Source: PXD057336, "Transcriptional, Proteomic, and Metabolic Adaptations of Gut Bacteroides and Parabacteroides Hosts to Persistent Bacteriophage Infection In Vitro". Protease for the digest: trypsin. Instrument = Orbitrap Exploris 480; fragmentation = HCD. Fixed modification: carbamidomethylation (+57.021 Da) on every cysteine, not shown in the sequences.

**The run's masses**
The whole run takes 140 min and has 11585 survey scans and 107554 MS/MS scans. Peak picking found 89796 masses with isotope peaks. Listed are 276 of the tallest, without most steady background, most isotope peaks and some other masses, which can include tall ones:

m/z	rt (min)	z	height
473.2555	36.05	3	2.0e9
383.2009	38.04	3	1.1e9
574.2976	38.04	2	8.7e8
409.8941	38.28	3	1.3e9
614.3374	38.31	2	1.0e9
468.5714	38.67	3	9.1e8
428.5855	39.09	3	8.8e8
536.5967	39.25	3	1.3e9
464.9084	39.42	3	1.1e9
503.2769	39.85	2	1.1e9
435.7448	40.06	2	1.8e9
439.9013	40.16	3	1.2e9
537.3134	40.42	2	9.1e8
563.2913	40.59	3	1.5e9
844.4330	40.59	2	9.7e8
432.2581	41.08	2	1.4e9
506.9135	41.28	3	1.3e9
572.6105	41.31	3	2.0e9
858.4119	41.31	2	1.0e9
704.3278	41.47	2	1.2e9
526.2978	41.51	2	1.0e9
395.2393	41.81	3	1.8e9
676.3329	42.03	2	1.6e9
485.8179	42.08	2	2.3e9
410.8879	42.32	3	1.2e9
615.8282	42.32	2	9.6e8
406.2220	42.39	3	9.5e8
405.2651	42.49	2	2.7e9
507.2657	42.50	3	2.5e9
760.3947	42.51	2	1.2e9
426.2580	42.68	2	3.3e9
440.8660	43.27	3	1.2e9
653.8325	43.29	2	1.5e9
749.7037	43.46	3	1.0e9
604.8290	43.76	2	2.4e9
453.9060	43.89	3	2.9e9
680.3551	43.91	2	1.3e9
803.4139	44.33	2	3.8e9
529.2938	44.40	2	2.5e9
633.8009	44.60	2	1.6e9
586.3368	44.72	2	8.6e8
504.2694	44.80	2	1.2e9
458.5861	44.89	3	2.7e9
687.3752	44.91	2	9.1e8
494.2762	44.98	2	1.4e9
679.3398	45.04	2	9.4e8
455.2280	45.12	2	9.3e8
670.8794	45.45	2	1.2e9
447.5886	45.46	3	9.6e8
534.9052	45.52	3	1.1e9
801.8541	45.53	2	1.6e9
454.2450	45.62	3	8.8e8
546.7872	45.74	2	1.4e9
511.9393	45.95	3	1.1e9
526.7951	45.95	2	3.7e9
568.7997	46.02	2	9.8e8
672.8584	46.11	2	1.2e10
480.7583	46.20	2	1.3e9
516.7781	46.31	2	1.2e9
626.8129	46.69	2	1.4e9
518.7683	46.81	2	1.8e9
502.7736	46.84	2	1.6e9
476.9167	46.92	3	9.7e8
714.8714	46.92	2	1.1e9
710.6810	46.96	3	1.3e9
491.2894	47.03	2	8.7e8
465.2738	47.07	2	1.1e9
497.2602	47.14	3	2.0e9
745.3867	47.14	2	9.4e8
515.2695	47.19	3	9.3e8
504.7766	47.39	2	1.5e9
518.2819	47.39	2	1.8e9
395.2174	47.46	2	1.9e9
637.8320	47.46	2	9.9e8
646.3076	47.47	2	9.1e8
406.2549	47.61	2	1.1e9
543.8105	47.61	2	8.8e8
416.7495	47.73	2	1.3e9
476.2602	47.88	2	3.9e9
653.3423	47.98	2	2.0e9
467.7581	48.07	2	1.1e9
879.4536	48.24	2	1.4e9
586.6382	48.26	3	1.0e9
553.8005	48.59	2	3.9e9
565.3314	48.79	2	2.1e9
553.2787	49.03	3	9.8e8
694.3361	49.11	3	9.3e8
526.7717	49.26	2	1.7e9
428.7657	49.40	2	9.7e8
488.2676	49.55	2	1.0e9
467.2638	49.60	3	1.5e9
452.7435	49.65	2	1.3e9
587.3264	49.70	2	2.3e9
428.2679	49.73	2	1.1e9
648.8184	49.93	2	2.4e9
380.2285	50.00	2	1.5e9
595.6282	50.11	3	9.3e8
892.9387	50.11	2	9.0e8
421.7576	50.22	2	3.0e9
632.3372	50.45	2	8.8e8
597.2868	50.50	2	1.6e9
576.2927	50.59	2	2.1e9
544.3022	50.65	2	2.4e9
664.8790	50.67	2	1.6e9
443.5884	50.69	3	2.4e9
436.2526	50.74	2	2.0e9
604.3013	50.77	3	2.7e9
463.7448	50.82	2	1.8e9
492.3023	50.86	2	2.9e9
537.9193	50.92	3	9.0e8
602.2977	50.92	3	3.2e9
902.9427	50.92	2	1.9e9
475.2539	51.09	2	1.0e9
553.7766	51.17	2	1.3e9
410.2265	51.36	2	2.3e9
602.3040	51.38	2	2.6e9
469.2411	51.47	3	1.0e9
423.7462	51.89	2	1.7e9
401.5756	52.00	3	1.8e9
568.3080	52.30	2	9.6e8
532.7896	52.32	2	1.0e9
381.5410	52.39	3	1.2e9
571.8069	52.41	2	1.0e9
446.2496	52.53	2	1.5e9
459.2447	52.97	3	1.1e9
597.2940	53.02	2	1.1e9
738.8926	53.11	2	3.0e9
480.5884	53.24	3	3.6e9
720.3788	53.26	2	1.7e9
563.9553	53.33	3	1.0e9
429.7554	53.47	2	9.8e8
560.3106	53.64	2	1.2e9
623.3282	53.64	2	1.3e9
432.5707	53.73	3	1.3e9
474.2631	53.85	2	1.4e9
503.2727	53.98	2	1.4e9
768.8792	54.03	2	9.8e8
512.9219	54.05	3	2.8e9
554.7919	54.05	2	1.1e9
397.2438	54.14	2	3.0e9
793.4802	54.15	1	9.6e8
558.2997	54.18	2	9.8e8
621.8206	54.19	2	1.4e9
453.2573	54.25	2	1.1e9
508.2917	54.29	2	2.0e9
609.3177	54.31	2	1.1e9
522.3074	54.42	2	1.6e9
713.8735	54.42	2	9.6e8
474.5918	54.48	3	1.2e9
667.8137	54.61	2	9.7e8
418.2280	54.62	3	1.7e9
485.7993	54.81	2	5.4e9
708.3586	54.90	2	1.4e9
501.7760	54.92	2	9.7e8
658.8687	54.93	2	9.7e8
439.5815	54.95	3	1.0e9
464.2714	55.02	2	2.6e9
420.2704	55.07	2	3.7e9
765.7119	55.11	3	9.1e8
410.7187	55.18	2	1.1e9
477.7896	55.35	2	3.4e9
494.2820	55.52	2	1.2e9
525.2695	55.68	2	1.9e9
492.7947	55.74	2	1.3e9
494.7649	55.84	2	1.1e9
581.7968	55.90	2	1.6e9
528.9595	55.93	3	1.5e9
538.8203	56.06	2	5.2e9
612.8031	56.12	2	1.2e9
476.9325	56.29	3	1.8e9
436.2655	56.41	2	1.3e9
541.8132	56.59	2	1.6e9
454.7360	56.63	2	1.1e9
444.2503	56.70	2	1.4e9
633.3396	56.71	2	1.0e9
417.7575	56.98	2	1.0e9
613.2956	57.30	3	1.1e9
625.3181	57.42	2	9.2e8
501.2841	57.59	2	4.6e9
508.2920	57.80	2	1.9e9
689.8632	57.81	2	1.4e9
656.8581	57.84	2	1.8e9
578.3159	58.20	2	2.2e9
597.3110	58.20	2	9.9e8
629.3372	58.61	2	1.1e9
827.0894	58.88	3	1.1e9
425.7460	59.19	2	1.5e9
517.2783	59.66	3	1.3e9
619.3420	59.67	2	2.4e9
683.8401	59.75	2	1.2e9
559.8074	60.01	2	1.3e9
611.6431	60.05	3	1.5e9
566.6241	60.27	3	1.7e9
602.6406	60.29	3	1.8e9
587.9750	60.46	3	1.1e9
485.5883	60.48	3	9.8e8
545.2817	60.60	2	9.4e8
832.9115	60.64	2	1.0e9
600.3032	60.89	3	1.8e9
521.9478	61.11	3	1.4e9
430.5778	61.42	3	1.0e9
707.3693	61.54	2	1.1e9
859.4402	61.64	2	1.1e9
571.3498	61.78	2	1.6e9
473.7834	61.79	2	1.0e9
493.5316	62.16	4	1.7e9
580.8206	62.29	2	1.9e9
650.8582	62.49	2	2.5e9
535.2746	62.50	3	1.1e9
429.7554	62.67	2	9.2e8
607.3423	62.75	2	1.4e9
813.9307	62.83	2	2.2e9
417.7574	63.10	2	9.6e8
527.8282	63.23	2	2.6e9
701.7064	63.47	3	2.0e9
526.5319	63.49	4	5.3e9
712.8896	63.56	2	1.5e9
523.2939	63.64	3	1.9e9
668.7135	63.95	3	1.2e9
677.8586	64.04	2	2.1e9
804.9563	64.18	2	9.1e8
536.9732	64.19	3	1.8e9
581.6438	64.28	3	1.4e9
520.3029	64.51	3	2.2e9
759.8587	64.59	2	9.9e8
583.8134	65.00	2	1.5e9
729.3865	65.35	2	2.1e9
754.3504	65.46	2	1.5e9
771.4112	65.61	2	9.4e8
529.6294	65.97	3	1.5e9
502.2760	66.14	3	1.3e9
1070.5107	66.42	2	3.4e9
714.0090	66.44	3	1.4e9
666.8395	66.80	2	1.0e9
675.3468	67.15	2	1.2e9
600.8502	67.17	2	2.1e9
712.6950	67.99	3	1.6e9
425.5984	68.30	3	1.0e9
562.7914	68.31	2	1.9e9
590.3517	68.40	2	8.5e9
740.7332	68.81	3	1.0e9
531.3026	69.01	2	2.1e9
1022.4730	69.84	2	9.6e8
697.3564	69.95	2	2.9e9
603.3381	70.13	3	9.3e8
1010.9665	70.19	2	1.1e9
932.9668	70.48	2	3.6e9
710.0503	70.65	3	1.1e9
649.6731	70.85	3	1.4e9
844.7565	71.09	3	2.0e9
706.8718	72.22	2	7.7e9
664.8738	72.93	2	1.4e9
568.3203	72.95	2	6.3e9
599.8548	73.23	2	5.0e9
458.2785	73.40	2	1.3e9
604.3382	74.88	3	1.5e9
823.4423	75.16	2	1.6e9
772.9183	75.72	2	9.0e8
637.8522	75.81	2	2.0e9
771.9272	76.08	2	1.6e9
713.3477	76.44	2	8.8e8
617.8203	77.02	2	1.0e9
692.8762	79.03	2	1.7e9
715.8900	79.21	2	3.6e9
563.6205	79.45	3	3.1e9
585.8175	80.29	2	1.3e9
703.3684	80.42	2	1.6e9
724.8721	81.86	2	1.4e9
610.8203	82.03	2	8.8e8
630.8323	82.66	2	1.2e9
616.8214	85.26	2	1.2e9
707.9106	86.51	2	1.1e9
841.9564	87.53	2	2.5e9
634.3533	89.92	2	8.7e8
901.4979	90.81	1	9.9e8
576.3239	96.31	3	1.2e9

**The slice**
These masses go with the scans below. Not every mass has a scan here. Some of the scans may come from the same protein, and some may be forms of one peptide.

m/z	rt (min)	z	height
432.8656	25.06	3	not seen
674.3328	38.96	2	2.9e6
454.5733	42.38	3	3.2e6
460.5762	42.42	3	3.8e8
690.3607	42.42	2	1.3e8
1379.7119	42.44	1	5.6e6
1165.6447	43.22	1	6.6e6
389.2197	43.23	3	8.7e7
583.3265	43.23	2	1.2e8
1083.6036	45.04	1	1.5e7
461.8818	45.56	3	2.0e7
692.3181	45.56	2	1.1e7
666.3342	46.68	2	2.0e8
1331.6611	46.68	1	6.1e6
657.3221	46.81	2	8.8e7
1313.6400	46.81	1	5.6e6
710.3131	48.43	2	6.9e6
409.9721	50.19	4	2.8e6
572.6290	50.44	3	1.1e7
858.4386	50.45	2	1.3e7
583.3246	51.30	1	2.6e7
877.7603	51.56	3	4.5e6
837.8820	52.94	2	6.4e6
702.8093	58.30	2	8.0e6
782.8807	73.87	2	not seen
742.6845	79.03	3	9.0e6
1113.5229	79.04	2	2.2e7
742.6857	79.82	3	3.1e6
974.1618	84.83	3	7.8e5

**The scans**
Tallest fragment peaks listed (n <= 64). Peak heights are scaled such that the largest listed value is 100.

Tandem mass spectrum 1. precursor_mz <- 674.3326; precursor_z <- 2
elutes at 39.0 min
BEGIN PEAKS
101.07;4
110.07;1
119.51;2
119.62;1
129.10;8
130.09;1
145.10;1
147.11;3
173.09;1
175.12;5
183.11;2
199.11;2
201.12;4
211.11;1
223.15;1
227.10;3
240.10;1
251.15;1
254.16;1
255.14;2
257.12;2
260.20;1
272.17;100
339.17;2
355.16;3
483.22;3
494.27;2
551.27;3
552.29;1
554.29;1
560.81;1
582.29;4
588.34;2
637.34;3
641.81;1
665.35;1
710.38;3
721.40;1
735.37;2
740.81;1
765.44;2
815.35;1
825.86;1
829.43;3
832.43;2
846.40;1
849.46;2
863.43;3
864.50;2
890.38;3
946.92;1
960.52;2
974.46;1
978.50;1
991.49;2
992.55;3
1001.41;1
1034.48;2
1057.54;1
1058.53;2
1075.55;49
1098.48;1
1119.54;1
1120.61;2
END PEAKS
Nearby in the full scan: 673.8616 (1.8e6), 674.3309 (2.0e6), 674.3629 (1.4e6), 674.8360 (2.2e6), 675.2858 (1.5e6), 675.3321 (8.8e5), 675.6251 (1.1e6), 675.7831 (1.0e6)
Explained peaks: y1 147.11, y2 260.20, y5 588.34, y6 735.37, y7 863.43, y8 991.49, y9 1119.54, y1-18 129.10, y1-17 130.09, y7-17 846.40, y8-17 974.46, y9-18^2 551.27, b2-18 211.11, b3-18 339.17, a2 201.12, immonium Q 101.07
Peptide call: EVQQQM(+15.99)AEQLK
Confidence in the match: 0.90

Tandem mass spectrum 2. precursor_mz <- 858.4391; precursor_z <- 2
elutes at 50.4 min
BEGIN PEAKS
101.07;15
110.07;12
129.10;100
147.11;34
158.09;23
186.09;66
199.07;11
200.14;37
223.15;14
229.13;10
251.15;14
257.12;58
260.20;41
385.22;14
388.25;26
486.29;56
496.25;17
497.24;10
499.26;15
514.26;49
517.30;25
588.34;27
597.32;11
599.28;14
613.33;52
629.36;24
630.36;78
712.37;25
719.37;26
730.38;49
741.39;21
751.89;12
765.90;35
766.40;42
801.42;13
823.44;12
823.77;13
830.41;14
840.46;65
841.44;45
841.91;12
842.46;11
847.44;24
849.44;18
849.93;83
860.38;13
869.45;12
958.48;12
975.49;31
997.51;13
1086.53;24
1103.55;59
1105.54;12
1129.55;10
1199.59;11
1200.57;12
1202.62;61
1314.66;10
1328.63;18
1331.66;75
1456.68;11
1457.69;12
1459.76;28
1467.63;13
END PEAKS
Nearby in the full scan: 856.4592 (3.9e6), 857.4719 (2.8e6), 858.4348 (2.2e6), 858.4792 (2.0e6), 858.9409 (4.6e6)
Compared with scan 1, the neutral mass is about 368.21 Da heavier. Shared peaks include that scan's y1, y2 and y5.
Explained peaks: y1 147.11, y2 260.20, y3 388.25, y4 517.30, y5 588.34, y6 719.37, y7 847.44, y8 975.49, y9 1103.55, y10 1202.62, y11 1331.66, y12 1459.76, y12^2 730.38, y13^2 765.90, y14^2 801.42, b2 186.09, b3 257.12, b4 385.22, b5 514.26, b6 613.33, b7 741.39, b8 869.45, b9 997.51, b9^2 499.26, b11 1199.59, b12 1328.63, b13 1456.68, y1-18 129.10, y7-17 830.41, y9-17 1086.53, b5-18 496.25, b5-17 497.24, a2 158.09, a3 229.13, precursor-18^2 849.44, precursor-17^2 849.93, internal-AK 200.14, immonium Q 101.07, y13^2 13C 766.40, b13 13C 1457.69
Peptide call: NAAKEVQQQMAEQLK
Confidence in the match: 0.99

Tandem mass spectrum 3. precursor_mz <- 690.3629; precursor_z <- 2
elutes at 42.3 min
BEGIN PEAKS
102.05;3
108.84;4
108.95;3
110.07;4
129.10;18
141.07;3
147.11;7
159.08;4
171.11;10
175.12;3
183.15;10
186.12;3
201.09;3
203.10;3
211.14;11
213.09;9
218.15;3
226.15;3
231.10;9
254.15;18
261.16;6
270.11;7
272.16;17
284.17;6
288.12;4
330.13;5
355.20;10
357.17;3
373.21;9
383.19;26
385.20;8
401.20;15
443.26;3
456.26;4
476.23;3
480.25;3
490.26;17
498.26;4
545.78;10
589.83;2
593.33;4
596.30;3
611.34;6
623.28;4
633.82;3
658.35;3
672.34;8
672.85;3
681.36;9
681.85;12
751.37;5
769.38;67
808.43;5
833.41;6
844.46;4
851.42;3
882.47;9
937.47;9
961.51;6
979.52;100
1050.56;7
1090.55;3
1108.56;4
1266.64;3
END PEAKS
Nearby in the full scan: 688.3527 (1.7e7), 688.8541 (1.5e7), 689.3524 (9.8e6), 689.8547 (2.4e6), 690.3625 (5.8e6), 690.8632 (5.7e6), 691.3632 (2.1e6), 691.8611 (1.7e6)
Explained peaks: y1 147.11, y2 284.17, y4 456.26, y7 769.38, y7^2 385.20, y8 882.47, y9 979.52, y9^2 490.26, y10 1108.56, y12 1266.64, y12^2 633.82, b2 171.11, b3 272.16, b4 401.20, b5 498.26, b6 611.34, y1-18 129.10, y7-18 751.37, y9-18 961.51, y10-18 1090.55, y10-18^2 545.78, y11-18^2 596.30, b3-18 254.15, b4-18 383.19, b5-18 480.25, b6-18 593.33, a4 373.21, precursor-18^2 681.36, precursor-17^2 681.85, internal-GT-18 141.07, internal-GT 159.08, internal-PL-28 183.15, internal-TE-28 203.10, internal-PL 211.14, internal-TE-18 213.09, internal-TE 231.10, internal-GTE-18 270.11, internal-GTE 288.12, internal-PSETAH 623.28, immonium E 102.05, immonium H 110.07
Peptide call: LGTEPLPSETAHK
Confidence in the match: 0.99

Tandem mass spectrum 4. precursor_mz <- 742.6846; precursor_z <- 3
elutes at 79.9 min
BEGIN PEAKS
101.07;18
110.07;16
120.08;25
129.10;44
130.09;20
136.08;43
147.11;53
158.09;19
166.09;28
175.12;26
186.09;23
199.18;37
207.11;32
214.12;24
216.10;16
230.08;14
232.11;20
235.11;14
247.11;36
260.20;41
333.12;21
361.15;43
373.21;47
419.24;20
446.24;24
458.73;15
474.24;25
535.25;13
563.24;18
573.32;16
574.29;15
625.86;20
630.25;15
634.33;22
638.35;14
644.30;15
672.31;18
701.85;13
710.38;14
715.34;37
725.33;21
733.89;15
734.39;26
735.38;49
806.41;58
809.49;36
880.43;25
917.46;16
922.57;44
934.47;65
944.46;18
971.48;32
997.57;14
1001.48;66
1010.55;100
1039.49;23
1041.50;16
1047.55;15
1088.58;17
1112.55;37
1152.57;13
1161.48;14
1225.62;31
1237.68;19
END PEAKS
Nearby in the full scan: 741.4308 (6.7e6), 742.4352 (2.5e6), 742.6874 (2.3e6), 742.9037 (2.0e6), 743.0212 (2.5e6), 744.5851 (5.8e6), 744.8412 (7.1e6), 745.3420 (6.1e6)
Explained peaks: y1 175.12, y3 419.24, y5 634.33, y6 735.38, y7 806.41, y8 934.47, y9 1047.55, b3 214.12, y1-17 158.09, y8-18^2 458.73, b12-18 1161.48, immonium Q 101.07, immonium F 120.08
Peptide call: GGVFTSNDDNATIQATTNPFR
Confidence in the match: 0.90
Another precursor seems to contribute: AYDNVIHDIAILK/2 at m/z 742.91, with y1 147.11, b2 235.11, y2 260.20, b5 563.24, y7 809.49, y8 922.57, b9 1041.50, b11 1225.62

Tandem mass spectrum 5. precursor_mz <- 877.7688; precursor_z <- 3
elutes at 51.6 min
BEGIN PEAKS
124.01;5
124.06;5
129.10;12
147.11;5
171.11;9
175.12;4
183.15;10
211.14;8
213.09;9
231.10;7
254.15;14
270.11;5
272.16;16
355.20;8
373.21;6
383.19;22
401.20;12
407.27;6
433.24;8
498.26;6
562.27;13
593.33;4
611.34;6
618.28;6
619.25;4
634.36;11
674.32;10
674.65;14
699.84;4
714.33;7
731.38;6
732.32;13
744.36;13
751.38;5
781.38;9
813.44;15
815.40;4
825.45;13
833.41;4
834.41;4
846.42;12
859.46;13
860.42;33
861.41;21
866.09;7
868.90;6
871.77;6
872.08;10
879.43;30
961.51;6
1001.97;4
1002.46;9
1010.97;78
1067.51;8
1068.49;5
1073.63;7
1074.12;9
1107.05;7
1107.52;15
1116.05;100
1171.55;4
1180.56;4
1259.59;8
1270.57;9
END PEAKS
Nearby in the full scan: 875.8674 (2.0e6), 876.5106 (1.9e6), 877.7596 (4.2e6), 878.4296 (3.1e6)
Compared with scan 3, the neutral mass is about 1251.57 Da heavier. The peaks in common include scan 3's b2, b3, b4, b6 and y1. Moved by the same mass, divided by the ion's charge: that scan's y7^2 to 1010.97 (y18^2 here), y9^2 to 1116.05 (y20^2 here), y12^2 to 1259.59 (y23^2 here).
Explained peaks: y1 147.11, y4 433.24, y10 1107.52, y11 1270.57, y12^2 699.84, y18^2 1010.97, y19^2 1067.51, y20^2 1116.05, y21^2 1180.56, y23^2 1259.59, b2 171.11, b3 272.16, b4 401.20, b6 611.34, y1-18 129.10, y9-18 1002.46, y18-18^2 1001.97, y21-18^2 1171.55, b3-18 254.15, b4-18 383.19, b6-18 593.33, a4 373.21, precursor-17^3 872.08, internal-PL-28 183.15, internal-PL 211.14, internal-TE-18 213.09, internal-TE 231.10
Peptide call: LGTEPLPSETAHKYSNMNVEANTK
Confidence in the match: 0.90

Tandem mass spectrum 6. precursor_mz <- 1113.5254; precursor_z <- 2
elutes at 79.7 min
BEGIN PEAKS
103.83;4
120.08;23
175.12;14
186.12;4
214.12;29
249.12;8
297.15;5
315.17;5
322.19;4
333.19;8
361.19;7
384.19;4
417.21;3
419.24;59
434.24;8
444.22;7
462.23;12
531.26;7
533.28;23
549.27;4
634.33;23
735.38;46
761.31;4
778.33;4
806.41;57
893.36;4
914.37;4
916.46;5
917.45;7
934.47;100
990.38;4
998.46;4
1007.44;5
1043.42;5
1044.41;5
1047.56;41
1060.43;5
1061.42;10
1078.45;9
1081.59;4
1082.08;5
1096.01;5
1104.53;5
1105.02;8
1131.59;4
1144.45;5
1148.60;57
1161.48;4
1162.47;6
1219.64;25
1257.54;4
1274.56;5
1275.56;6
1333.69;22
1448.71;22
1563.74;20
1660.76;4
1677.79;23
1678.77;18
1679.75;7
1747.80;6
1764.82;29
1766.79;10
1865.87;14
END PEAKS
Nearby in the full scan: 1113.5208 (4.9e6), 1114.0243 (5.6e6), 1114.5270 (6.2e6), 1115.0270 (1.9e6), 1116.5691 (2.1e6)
The same neutral mass as scan 4, at another charge and at about the same time. Shared peaks include that scan's b3, y1, y3, y5, y6, y7, y8 and y9.
Explained peaks: y1 175.12, y2 322.19, y3 419.24, y4 533.28, y5 634.33, y6 735.38, y7 806.41, y8 934.47, y9 1047.56, y10 1148.60, y11 1219.64, y12 1333.69, y13 1448.71, y14 1563.74, y15 1677.79, y16 1764.82, y17 1865.87, b3 214.12, b4 361.19, b5 462.23, b6 549.27, b8 778.33, b9 893.36, b11 1078.45, y8-18 916.46, y8-17 917.45, y10-17 1131.59, y15-17 1660.76, y16-17 1747.80, y18-17^2 998.46, b5-18 444.22, b6-18 531.26, b8-17 761.31, b10-17 990.38, b11-18 1060.43, b11-17 1061.42, b12-18 1161.48, b12-17 1162.47, b13-18 1274.56, b13-17 1275.56, a3 186.12, a4 333.19, a5 434.24, internal-FT 249.12, immonium F 120.08
Peptide call: GGVFTSNDDNATIQATTNPFR
Confidence in the match: 0.99

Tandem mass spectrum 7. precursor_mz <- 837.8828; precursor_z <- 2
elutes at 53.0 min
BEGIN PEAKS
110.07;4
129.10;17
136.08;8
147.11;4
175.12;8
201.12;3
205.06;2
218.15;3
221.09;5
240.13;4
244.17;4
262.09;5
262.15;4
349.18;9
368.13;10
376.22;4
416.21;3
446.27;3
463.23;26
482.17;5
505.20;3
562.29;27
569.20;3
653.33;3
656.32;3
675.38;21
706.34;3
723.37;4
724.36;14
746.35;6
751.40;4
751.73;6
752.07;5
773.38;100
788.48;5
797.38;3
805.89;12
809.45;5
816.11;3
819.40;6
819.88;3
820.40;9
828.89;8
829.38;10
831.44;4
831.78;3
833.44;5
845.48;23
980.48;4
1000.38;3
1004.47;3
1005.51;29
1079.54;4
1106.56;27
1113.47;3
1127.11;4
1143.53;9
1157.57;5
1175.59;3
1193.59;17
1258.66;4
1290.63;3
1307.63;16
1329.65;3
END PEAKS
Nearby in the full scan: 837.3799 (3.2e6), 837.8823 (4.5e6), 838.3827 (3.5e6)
Explained peaks: y1 175.12, y2 262.15, y3 349.18, y4 463.23, y5 562.29, y6 675.38, y8 845.48, y9 1005.51, y10 1106.56, y11 1193.59, y12 1307.63, b2 221.09, b3 368.13, b4 482.17, b5 569.20, b9 1000.38, b10 1113.47, b5-64 505.20, precursor-64^2 805.89, internal-GM(+15.99) 205.06, internal-M(+15.99)N 262.09, immonium Y 136.08
Peptide call: YGM(+15.99)NSTCGLIVNSSR
Confidence in the match: 0.99

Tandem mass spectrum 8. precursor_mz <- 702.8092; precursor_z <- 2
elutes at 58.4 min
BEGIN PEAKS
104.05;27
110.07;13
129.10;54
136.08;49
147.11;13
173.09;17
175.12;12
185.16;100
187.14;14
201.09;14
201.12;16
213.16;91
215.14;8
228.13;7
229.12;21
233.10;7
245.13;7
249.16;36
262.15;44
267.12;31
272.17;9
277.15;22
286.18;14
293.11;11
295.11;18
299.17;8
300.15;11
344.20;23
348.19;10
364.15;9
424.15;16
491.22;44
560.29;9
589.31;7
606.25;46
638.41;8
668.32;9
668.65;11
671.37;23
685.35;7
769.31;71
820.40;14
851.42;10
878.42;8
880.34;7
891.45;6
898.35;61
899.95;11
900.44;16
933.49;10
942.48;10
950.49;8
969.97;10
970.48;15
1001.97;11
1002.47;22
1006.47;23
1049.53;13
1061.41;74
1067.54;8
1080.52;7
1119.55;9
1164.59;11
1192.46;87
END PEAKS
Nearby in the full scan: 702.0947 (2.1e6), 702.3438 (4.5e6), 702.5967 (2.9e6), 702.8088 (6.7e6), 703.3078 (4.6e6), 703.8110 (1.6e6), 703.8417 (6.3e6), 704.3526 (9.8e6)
Explained peaks: y1 175.12, y2 262.15, y5 491.22, y6 606.25, y7 769.31, y8 898.35, y9 1061.41, y10 1192.46, b2 213.16, b3 344.20, y6-17^2 295.11, y8-18 880.34, a2 185.16, internal-IM 245.13, internal-YE 293.11, internal-MYE 424.15, immonium M 104.05, immonium Y 136.08
Peptide call: VIMYEYN(+0.98)GGDSR
Confidence in the match: 0.99

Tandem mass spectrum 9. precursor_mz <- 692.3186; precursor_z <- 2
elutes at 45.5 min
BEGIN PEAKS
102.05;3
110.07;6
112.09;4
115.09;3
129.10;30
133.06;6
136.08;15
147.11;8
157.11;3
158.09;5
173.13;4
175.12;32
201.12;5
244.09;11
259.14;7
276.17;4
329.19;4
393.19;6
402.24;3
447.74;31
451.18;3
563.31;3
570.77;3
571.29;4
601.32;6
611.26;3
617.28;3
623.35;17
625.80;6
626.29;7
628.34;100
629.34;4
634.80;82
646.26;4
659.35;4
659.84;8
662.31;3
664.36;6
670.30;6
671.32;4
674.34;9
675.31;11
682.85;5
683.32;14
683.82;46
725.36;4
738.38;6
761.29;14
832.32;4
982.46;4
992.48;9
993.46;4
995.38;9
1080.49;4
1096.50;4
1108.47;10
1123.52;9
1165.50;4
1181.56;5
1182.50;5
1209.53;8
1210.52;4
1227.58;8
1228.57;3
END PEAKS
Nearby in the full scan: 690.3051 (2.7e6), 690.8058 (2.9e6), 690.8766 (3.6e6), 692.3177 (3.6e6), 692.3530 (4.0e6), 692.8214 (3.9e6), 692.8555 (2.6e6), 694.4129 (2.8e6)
Explained peaks: y1 175.12, y2 276.17, y5 623.35, y6 738.38, y7^2 447.74, y10^2 634.80, b2 244.09, b5 646.26, b6 761.29, b7 832.32, b8 995.38, b9 1108.47, b10 1209.53, y1-18 157.11, y1-17 158.09, y2-17 259.14, y8-17 992.48, y9-17 1123.52, y10-18^2 625.80, y10-17^2 626.29, immonium R-17 112.09, immonium Y 136.08
Peptide call: DQMDRDAYLTR
Confidence in the match: 0.99

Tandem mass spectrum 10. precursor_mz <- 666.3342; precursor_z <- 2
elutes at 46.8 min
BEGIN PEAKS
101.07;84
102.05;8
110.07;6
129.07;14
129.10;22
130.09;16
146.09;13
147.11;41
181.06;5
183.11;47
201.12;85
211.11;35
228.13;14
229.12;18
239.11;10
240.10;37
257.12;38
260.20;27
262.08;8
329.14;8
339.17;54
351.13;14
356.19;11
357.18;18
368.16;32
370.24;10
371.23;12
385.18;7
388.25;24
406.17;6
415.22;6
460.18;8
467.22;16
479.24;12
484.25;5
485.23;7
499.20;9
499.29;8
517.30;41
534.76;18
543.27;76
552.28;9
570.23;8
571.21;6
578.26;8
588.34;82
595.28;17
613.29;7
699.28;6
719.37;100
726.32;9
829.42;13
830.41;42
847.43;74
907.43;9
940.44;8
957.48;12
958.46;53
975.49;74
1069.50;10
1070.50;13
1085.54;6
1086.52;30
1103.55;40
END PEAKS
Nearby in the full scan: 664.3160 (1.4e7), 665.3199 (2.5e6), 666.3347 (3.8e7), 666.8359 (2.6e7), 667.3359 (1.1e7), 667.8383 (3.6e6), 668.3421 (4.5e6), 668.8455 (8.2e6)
Relative to scan 1, this peptide measures about 16.00 Da lighter. Recurring here: scan 1's y1, y2 and y5. Shifted by that mass: that scan's y6 to 719.37, y7 to 847.43, y8 to 975.49, y9 to 1103.55.
Explained peaks: y1 147.11, y2 260.20, y3 388.25, y4 517.30, y5 588.34, y6 719.37, y7 847.43, y8 975.49, y9 1103.55, y9^2 552.28, b2 229.12, b3 357.18, b4 485.23, b5 613.29, y1-18 129.10, y1-17 130.09, y3-18 370.24, y3-17 371.23, y4-18 499.29, y7-18 829.42, y7-17 830.41, y7-18^2 415.22, y8-18 957.48, y8-17 958.46, y8-18^2 479.24, y9-18 1085.54, y9-17 1086.52, y9-18^2 543.27, b2-18 211.11, b3-18 339.17, b4-18 467.22, b5-18 595.28, b6-18 726.32, a1 102.05, a2 201.12, internal-VQ 228.13, internal-QQ 257.12, internal-AEQ 329.14, internal-VQQ 356.19, internal-QQQ 385.18, internal-QMAE 460.18, internal-VQQQ 484.25, immonium Q 101.07
Peptide call: EVQQQMAEQLK
Confidence in the match: 0.99

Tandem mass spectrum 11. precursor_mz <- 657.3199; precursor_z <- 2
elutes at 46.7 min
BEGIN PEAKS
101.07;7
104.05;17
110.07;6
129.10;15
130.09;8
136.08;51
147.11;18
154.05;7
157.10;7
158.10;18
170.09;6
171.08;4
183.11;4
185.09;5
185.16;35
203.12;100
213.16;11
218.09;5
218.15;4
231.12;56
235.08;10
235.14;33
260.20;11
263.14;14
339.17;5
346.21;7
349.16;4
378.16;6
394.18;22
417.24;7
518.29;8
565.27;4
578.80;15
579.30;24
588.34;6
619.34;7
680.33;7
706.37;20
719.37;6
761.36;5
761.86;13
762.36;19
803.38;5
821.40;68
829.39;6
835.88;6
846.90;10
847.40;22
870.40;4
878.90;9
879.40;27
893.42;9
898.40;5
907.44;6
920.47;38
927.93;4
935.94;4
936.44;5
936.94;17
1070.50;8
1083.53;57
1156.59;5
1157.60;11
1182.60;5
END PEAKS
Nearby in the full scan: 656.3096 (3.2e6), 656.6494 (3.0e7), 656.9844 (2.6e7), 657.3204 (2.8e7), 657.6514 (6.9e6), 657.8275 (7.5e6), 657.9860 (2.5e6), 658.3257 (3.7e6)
Explained peaks: y1 147.11, y2 218.15, y3 346.21, y4 417.24, y5 518.29, y6 619.34, y7 706.37, y8 821.40, y9 920.47, y10 1083.53, y11 1182.60, b2 231.12, b3 394.18, y1-18 129.10, y1-17 130.09, y8-18 803.38, b8-18 879.40, a2 203.12, internal-VY-28 235.14, internal-VY 263.14, internal-YVD 378.16, immonium Q 101.07, immonium M 104.05, immonium Y 136.08
Peptide call: MVYVDSTTAQAK
Confidence in the match: 0.99

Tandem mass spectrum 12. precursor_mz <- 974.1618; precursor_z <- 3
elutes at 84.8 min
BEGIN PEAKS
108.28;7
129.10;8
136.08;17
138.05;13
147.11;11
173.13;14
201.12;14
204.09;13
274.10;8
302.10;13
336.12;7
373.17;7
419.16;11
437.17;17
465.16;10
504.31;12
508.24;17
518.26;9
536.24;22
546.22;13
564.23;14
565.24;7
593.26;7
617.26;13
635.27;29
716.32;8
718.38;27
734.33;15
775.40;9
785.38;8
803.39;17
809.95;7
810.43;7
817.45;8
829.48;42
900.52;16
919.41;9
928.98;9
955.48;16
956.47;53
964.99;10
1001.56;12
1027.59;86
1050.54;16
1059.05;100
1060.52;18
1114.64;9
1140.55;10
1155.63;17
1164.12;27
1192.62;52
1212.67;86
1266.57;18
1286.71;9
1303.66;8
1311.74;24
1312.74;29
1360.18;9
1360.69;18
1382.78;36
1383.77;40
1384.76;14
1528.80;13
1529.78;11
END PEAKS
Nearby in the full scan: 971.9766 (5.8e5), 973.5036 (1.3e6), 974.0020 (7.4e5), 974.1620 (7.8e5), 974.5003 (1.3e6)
Explained peaks: y1 147.11, y4 504.31, y7 829.48, y8 900.52, y9 1001.56, y10 1114.64, y12 1286.71, y15 1528.80, y18^2 928.98, y20^2 1059.05, y22^2 1164.12, y23^2 1192.62, y26^2 1360.18, b2 201.12, b4 373.17, b5 536.24, b6 593.26, b8 803.39, y1-18 129.10, y20-17^2 1050.54, b8-18 785.38, a2 173.13, a5 508.24, a8 775.40, internal-DGY 336.12, internal-TDGY 437.17, immonium Y 136.08, y26^2 13C 1360.69
Peptide call: VTDGYGPIPYSQLGANGDLTAPLDTQKK at M+1
Confidence in the match: 0.99

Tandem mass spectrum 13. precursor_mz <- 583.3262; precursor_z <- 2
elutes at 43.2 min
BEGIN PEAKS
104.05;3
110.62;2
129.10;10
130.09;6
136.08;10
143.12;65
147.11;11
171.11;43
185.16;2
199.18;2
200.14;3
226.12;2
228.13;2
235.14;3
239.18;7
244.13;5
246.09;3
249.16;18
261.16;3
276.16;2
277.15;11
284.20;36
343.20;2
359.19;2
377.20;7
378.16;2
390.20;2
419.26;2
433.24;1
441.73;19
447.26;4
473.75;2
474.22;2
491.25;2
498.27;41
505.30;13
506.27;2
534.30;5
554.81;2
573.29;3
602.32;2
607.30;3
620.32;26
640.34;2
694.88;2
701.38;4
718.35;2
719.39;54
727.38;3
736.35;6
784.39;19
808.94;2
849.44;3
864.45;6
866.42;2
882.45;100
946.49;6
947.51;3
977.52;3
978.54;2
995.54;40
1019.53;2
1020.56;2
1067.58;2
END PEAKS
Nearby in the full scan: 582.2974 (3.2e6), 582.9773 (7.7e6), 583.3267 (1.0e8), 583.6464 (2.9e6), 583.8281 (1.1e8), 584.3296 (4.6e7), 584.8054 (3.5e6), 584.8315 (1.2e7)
Explained peaks: y1 147.11, y2 276.16, y3 377.20, y4 505.30, y5 620.32, y6 719.39, y7 882.45, y7^2 441.73, y8 995.54, y8^2 498.27, y9^2 554.81, b2 171.11, b3 284.20, b4 447.26, b9 1019.53, y1-18 129.10, y1-17 130.09, y3-18 359.19, y5-18 602.32, y6-18 701.38, y7-18 864.45, y8-18 977.52, a2 143.12, a4 419.26, internal-DK 244.13, internal-IY-28 249.16, internal-IY 277.15, internal-VDK 343.20, internal-YVD 378.16, internal-DKTE 474.22, internal-IYVD 491.25, immonium Y 136.08
Peptide call: GIIYVDKTEK
Confidence in the match: 0.99
Another precursor seems to contribute: VALVGSHLENK/2 at m/z 583.83, with y2 261.16, y3 390.20, y5 640.34, y7 784.39, y10 1067.58

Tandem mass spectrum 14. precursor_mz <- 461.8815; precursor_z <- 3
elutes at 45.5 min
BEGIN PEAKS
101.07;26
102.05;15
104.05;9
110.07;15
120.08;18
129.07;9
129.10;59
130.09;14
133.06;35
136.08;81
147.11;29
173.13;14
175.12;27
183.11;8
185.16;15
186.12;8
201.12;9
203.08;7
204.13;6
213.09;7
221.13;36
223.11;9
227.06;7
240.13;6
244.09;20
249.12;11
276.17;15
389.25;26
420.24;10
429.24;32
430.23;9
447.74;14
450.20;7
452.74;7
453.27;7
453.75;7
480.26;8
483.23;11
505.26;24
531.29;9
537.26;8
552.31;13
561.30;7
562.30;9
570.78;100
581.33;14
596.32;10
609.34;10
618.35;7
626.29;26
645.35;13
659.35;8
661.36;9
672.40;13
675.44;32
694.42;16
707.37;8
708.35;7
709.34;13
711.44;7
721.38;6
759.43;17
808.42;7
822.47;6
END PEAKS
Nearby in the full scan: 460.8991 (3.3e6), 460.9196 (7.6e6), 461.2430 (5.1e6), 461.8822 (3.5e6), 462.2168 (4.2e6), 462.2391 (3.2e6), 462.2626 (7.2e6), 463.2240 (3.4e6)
The same neutral mass as scan 9, in a different charge state and at about the same time. Recurring here: scan 9's b2, y1, y2 and y7^2.
Explained peaks: y1 175.12, y2 276.17, y3 389.25, y4 552.31, y7^2 447.74, y8^2 505.26, y9^2 570.78, b2 244.09, y3-18^2 186.12, y10-17^2 626.29, b2-17 227.06, immonium Q 101.07, immonium M 104.05, immonium Y 136.08
Peptide call: DQMDRDAYLTR
Confidence in the match: 0.99

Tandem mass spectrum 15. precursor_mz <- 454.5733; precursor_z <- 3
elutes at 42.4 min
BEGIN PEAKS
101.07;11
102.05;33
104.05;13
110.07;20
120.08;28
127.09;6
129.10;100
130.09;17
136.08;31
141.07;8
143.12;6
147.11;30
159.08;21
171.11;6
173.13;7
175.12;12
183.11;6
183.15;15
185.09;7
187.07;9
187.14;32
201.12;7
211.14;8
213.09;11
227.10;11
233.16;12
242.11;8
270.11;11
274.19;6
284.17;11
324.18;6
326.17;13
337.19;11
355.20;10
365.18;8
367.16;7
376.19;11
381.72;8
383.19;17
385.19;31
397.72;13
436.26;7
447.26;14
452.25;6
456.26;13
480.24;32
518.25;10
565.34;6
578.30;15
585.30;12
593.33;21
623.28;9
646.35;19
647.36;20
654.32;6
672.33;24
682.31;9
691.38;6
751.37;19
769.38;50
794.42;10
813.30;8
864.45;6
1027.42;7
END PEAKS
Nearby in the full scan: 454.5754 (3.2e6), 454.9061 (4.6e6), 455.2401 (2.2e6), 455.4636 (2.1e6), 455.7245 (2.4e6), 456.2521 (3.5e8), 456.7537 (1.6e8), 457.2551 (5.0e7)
Against scan 3, the neutral mass is about 18.01 Da lighter. Shared peaks include scan 3's b2, y1, y2, y4, y7 and y7^2. Shifted by that mass: scan 3's b4 to 383.19, b5 to 480.24, b6 to 593.33.
Explained peaks: y1 147.11, y2 284.17, y4 456.26, y5 585.30, y6 672.33, y7 769.38, y7^2 385.19, b2 171.11, b4 383.19, b5 480.24, b6 593.33, y1-18 129.10, y1-17 130.09, y6-18 654.32, y7-18 751.37, y7-18^2 376.19, y8-18 864.45, b4-18 365.18, a2 143.12, a5 452.25, internal-GT(-18.01)E 270.11, internal-GT(-18.01)EP 367.16, internal-PSETAH 623.28, immonium E 102.05, immonium H 110.07
Peptide call: LGT(-18.01)EPLPSETAHK
Confidence in the match: 0.55
Close rivals: LGTE(-18.01)PLPSETAHK, 0.30
Same sequence; the site is what is uncertain.

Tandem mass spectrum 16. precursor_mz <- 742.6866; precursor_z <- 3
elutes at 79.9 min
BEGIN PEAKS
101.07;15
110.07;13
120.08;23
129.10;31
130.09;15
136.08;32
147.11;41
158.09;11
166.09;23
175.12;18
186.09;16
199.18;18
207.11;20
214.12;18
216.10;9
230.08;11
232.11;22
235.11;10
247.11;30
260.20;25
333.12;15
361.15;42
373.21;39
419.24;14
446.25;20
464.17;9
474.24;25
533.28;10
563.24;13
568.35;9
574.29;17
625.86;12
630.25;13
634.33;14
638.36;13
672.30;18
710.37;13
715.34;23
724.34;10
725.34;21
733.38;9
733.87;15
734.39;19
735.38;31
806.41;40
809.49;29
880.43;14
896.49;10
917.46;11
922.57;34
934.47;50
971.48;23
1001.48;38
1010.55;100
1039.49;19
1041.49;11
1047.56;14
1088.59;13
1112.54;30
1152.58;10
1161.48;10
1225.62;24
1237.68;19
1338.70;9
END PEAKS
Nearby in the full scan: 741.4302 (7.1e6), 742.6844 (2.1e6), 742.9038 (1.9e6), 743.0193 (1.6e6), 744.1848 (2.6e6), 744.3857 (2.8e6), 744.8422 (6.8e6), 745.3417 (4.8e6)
The same neutral mass as scan 6, at another charge and at about the same time. Recurring here: scan 6's y1, y3, y4, y5, y6, y7, y8 and y9.
Explained peaks: y1 175.12, y3 419.24, y4 533.28, y5 634.33, y6 735.38, y7 806.41, y8 934.47, y9 1047.56, b3 214.12, y1-17 158.09, y8-17 917.46, b12-18 1161.48, immonium Q 101.07, immonium F 120.08
Peptide call: GGVFTSNDDNATIQATTNPFR
Confidence in the match: 0.90
Another precursor seems to contribute: AYDNVIHDIAILK/2 at m/z 742.91, with y1 147.11, b2 235.11, y2 260.20, b5 563.24, y7 809.49, y8 922.57, b9 1041.49, b10 1112.54, b11 1225.62, b12 1338.70

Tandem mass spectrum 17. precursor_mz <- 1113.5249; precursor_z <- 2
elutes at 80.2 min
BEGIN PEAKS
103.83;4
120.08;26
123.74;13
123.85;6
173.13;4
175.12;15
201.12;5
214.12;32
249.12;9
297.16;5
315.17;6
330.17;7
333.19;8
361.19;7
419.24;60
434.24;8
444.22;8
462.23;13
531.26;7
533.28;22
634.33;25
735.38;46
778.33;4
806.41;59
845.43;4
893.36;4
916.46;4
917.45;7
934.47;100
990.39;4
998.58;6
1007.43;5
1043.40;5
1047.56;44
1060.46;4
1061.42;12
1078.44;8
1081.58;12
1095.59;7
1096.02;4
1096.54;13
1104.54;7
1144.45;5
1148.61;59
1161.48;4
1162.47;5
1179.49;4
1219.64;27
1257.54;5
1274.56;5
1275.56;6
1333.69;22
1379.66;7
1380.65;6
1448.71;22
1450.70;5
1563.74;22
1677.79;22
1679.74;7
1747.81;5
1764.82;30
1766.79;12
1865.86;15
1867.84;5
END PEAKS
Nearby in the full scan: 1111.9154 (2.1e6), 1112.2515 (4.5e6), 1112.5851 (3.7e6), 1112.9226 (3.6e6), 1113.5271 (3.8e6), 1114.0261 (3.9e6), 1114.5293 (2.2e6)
The same precursor as scan 6 and at about the same time. Shared peaks include that scan's y10, y11, y12, y13, y14, y15, y16 and y17.
Explained peaks: y1 175.12, y3 419.24, y4 533.28, y5 634.33, y6 735.38, y7 806.41, y8 934.47, y9 1047.56, y10 1148.61, y11 1219.64, y12 1333.69, y13 1448.71, y14 1563.74, y15 1677.79, y16 1764.82, y17 1865.86, b3 214.12, b4 361.19, b5 462.23, b8 778.33, b9 893.36, b11 1078.44, b12 1179.49, y8-18 916.46, y8-17 917.45, b5-18 444.22, b6-18 531.26, b10-17 990.39, b11-17 1061.42, b12-18 1161.48, b12-17 1162.47, b13-18 1274.56, a4 333.19, a5 434.24, internal-FT 249.12, immonium F 120.08, b13-18 13C 1275.56
Peptide call: GGVFTSNDDNATIQATTNPFR
Confidence in the match: 0.99

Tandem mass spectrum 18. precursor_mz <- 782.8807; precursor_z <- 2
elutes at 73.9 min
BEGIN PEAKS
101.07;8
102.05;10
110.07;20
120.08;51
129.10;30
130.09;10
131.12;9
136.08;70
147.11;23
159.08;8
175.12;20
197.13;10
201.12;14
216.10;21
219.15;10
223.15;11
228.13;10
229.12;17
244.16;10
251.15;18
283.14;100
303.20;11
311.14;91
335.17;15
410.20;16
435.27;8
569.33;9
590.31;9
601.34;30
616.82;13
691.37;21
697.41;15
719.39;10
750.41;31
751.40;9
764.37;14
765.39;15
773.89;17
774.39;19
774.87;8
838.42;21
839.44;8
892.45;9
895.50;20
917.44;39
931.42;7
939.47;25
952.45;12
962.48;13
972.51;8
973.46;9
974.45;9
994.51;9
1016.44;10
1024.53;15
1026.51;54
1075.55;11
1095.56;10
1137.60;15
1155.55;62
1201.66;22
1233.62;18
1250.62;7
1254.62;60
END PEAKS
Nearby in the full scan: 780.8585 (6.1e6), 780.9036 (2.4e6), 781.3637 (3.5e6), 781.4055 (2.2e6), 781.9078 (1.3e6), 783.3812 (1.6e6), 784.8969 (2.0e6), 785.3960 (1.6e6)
Explained peaks: y1 147.11, y3 303.20, y6 590.31, y8 838.42, y9 939.47, y10 1026.51, y11 1155.55, y12 1254.62, b2 311.14, b3 410.20, y1-18 129.10, y1-17 130.09, a2 283.14, internal-VE-28 201.12, internal-VE 229.12, immonium E 102.05, immonium F 120.08, immonium Y 136.08
Peptide call: YFVESTFTTADGVK
Confidence in the match: 0.99

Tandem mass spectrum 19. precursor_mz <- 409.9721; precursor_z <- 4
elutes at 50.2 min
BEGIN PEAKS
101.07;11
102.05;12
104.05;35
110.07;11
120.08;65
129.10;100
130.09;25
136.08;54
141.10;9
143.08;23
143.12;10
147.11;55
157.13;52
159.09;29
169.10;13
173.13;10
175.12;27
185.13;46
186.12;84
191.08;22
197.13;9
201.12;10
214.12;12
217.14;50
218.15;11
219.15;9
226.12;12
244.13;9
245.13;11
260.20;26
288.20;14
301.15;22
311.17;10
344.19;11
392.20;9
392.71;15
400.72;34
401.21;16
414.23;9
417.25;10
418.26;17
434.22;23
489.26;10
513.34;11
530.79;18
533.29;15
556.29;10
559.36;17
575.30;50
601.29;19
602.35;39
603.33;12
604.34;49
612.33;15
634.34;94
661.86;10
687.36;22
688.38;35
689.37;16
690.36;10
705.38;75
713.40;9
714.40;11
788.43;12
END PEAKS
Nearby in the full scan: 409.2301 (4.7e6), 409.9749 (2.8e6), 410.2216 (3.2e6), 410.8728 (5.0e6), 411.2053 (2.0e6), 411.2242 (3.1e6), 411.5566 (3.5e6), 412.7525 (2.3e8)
Explained peaks: y1 147.11, y2 260.20, y5 689.37, y6 788.43, y9^2 530.79, y10^2 612.33, y11^2 661.86, b4 414.23, y1-18 129.10, y1-17 130.09, y10-18^2 603.33, immonium E 102.05, immonium Y 136.08, immonium W 159.09
Peptide call: ADKVYSGKVENWIK
Confidence in the match: 0.99

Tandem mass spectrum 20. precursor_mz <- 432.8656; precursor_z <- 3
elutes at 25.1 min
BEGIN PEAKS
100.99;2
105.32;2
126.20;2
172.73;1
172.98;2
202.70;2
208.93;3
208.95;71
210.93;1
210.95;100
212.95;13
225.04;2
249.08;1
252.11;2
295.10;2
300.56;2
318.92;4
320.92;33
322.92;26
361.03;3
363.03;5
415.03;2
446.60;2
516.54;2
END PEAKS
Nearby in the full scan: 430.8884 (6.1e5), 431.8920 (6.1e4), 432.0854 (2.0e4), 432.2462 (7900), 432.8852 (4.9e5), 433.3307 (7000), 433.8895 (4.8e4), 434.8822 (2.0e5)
Explained peaks: nothing assigned
Peptide call: unassigned

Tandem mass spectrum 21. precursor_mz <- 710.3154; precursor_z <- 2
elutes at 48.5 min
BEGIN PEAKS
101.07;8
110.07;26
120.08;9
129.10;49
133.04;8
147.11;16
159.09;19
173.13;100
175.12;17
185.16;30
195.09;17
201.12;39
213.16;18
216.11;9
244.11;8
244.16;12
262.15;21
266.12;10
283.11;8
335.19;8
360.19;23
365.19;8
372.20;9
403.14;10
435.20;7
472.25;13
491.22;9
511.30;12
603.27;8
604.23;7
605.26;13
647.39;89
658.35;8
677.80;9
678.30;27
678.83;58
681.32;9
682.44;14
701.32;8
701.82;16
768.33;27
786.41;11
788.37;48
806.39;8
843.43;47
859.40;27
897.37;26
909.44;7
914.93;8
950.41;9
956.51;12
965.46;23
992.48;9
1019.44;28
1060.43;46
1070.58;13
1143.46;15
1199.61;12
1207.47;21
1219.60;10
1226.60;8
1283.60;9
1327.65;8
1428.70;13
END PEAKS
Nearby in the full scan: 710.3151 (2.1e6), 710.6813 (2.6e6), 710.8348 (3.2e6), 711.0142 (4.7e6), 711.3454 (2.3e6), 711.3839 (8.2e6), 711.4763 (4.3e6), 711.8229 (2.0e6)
Compared with scan 8, this peptide measures about 15.01 Da heavier. Shared peaks include that scan's b2, y1, y2 and y5. Moved by the same mass: scan 8's y10 to 1207.47.
Explained peaks: y1 175.12, y2 262.15, y5 491.22, y6 605.26, y7 768.33, y8 897.37, y9 1060.43, y10 1207.47, y10^2 604.23, b2 213.16, b3 360.19, y10-64 1143.46, a2 185.16
Peptide call: VIM(+15.99)YEYNGGDSR
Confidence in the match: 0.99
Another precursor seems to contribute: TVTGEDVTQENLGGASVHSTK/3 at m/z 710.68, with y1 147.11, b2 201.12, y3 335.19, y4 472.25, y6 658.35, y8 786.41, y9 843.43, y14 1428.70

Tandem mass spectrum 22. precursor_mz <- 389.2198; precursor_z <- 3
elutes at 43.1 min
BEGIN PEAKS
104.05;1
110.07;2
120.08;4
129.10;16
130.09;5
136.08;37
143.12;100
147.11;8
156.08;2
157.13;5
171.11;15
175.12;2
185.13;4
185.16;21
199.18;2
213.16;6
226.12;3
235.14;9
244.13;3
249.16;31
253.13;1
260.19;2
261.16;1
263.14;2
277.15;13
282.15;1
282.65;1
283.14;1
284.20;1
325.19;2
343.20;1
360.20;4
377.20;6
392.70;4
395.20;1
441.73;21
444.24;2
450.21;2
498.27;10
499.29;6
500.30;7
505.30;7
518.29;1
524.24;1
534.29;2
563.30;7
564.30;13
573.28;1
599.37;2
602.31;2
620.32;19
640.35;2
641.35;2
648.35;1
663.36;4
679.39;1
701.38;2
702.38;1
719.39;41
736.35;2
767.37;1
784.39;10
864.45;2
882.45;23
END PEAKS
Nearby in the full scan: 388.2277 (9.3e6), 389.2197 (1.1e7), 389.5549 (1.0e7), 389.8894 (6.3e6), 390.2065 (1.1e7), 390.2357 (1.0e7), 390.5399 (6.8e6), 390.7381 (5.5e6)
The same neutral mass as scan 13, in a different charge state and at about the same time. Shared peaks include that scan's y1, y3, y4, y5, y6, y7, y7^2 and y8^2.
Explained peaks: y1 147.11, y3 377.20, y4 505.30, y5 620.32, y6 719.39, y6^2 360.20, y7 882.45, y7^2 441.73, y8^2 498.27, b2 171.11, b3 284.20, y1-18 129.10, y1-17 130.09, y5-18 602.31, y6-18 701.38, y7-18 864.45, a2 143.12, internal-YV-28 235.14, internal-DK 244.13, internal-IY-28 249.16, internal-YV 263.14, internal-IY 277.15, internal-VDK 343.20, internal-VDKT 444.24, immonium Y 136.08
Peptide call: GIIYVDKTEK
Confidence in the match: 0.99

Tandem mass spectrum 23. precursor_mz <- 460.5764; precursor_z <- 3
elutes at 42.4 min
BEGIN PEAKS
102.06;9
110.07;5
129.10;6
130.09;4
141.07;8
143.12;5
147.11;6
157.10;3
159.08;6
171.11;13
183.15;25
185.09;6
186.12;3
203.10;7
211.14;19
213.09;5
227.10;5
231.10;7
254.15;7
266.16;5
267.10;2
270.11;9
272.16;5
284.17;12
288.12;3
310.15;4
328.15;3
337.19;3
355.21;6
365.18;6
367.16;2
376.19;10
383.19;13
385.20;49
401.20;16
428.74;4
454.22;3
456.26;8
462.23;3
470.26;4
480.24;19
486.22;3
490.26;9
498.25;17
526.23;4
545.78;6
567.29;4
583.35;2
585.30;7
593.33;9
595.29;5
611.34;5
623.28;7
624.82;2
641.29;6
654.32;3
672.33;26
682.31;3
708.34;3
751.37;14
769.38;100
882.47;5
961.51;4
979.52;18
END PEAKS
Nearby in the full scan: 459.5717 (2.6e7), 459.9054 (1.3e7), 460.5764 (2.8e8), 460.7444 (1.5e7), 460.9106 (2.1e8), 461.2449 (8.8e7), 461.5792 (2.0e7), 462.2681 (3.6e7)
The same neutral mass as scan 3, at another charge and at about the same time. The peaks in common include that scan's y1, y2, y4, y7, y7^2, y8, y9 and y9^2.
Explained peaks: y1 147.11, y2 284.17, y3 355.21, y4 456.26, y5 585.30, y6 672.33, y7 769.38, y7^2 385.20, y8 882.47, y9 979.52, y9^2 490.26, b2 171.11, b3 272.16, b4 401.20, b5 498.25, b6 611.34, y1-18 129.10, y1-17 130.09, y2-18 266.16, y5-18 567.29, y6-18 654.32, y6-17^2 328.15, y7-18 751.37, y7-18^2 376.19, y9-18 961.51, y10-18^2 545.78, y12-18^2 624.82, b3-18 254.15, b4-18 383.19, b5-18 480.24, b6-18 593.33, a2 143.12, a5 470.26, a6 583.35, internal-GT-18 141.07, internal-PS-28 157.10, internal-GT 159.08, internal-PL-28 183.15, internal-PS 185.09, internal-TE-28 203.10, internal-PL 211.14, internal-TE-18 213.09, internal-EP 227.10, internal-TE 231.10, internal-GTE-18 270.11, internal-GTE 288.12, internal-PSETA 486.22, internal-PSETAH 623.28, immonium E 102.06, immonium H 110.07
Peptide call: LGTEPLPSETAHK
Confidence in the match: 0.99

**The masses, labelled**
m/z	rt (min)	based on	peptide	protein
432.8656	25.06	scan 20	no label	-
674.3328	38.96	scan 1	EVQQQM(+15.99)AEQLK	pyrF
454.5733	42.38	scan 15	LGT(-18.01)EPLPSETAHK (site uncertain)	SusD/RagB family nutrient-binding outer membrane lipoprotein (A0A4Q5HCT8)
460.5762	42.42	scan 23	LGTEPLPSETAHK	SusD/RagB family nutrient-binding outer membrane lipoprotein (A0A4Q5HCT8)
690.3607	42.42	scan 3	LGTEPLPSETAHK	SusD/RagB family nutrient-binding outer membrane lipoprotein (A0A4Q5HCT8)
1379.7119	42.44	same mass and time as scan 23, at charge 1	LGTEPLPSETAHK	SusD/RagB family nutrient-binding outer membrane lipoprotein (A0A4Q5HCT8)
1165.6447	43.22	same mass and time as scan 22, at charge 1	GIIYVDKTEK	pyrF
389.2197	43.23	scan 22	GIIYVDKTEK	pyrF
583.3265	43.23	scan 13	GIIYVDKTEK	pyrF
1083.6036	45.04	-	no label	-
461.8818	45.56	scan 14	DQMDRDAYLTR	SusD/RagB family nutrient-binding outer membrane lipoprotein (A0A4Q5HCT8)
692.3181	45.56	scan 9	DQMDRDAYLTR	SusD/RagB family nutrient-binding outer membrane lipoprotein (A0A4Q5HCT8)
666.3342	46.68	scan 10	EVQQQMAEQLK	pyrF
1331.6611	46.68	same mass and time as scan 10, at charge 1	EVQQQMAEQLK	pyrF
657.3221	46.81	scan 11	MVYVDSTTAQAK	SusD/RagB family nutrient-binding outer membrane lipoprotein (A0A4Q5HCT8)
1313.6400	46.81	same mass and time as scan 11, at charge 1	MVYVDSTTAQAK	SusD/RagB family nutrient-binding outer membrane lipoprotein (A0A4Q5HCT8)
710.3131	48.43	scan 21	VIM(+15.99)YEYNGGDSR	SusD/RagB family nutrient-binding outer membrane lipoprotein (A0A4Q5HCT8)
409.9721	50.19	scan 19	ADKVYSGKVENWIK	SusD/RagB family nutrient-binding outer membrane lipoprotein (A0A4Q5HCT8)
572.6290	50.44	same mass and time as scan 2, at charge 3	NAAKEVQQQMAEQLK	pyrF
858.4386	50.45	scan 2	NAAKEVQQQMAEQLK	pyrF
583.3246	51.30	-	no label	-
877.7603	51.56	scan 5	LGTEPLPSETAHKYSNMNVEANTK	SusD/RagB family nutrient-binding outer membrane lipoprotein (A0A4Q5HCT8)
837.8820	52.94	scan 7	YGM(+15.99)NSTCGLIVNSSR	pyrF
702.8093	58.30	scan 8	VIMYEYN(+0.98)GGDSR	SusD/RagB family nutrient-binding outer membrane lipoprotein (A0A4Q5HCT8)
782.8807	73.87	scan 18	YFVESTFTTADGVK	SusD/RagB family nutrient-binding outer membrane lipoprotein (A0A4Q5HCT8)
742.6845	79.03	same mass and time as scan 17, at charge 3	GGVFTSNDDNATIQATTNPFR	SusD/RagB family nutrient-binding outer membrane lipoprotein (A0A4Q5HCT8)
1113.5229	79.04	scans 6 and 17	GGVFTSNDDNATIQATTNPFR	SusD/RagB family nutrient-binding outer membrane lipoprotein (A0A4Q5HCT8)
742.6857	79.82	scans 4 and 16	GGVFTSNDDNATIQATTNPFR	SusD/RagB family nutrient-binding outer membrane lipoprotein (A0A4Q5HCT8)
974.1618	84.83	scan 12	VTDGYGPIPYSQLGANGDLTAPLDTQKK at M+1	SusD/RagB family nutrient-binding outer membrane lipoprotein (A0A4Q5HCT8)

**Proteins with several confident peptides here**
- Scans 1, 2, 7, 10, 13 and 22: 4 peptides of Orotidine 5'-phosphate decarboxylase (pyrF, A0A415N271, Bacteroides intestinalis). These scans cover residues 226-250 and 257-271 of its 276 residues.
- Scans 3, 4, 5, 6, 8, 9, 11, 12, 14, 15, 16, 17, 18, 19, 21 and 23: 9 peptides of SusD/RagB family nutrient-binding outer membrane lipoprotein (EAJ06_12535, A0A4Q5HCT8, Bacteroides intestinalis). These scans cover residues 39-49, 145-172, 200-213, 226-237, 247-279, 299-312 and 320-343 of its 525 residues.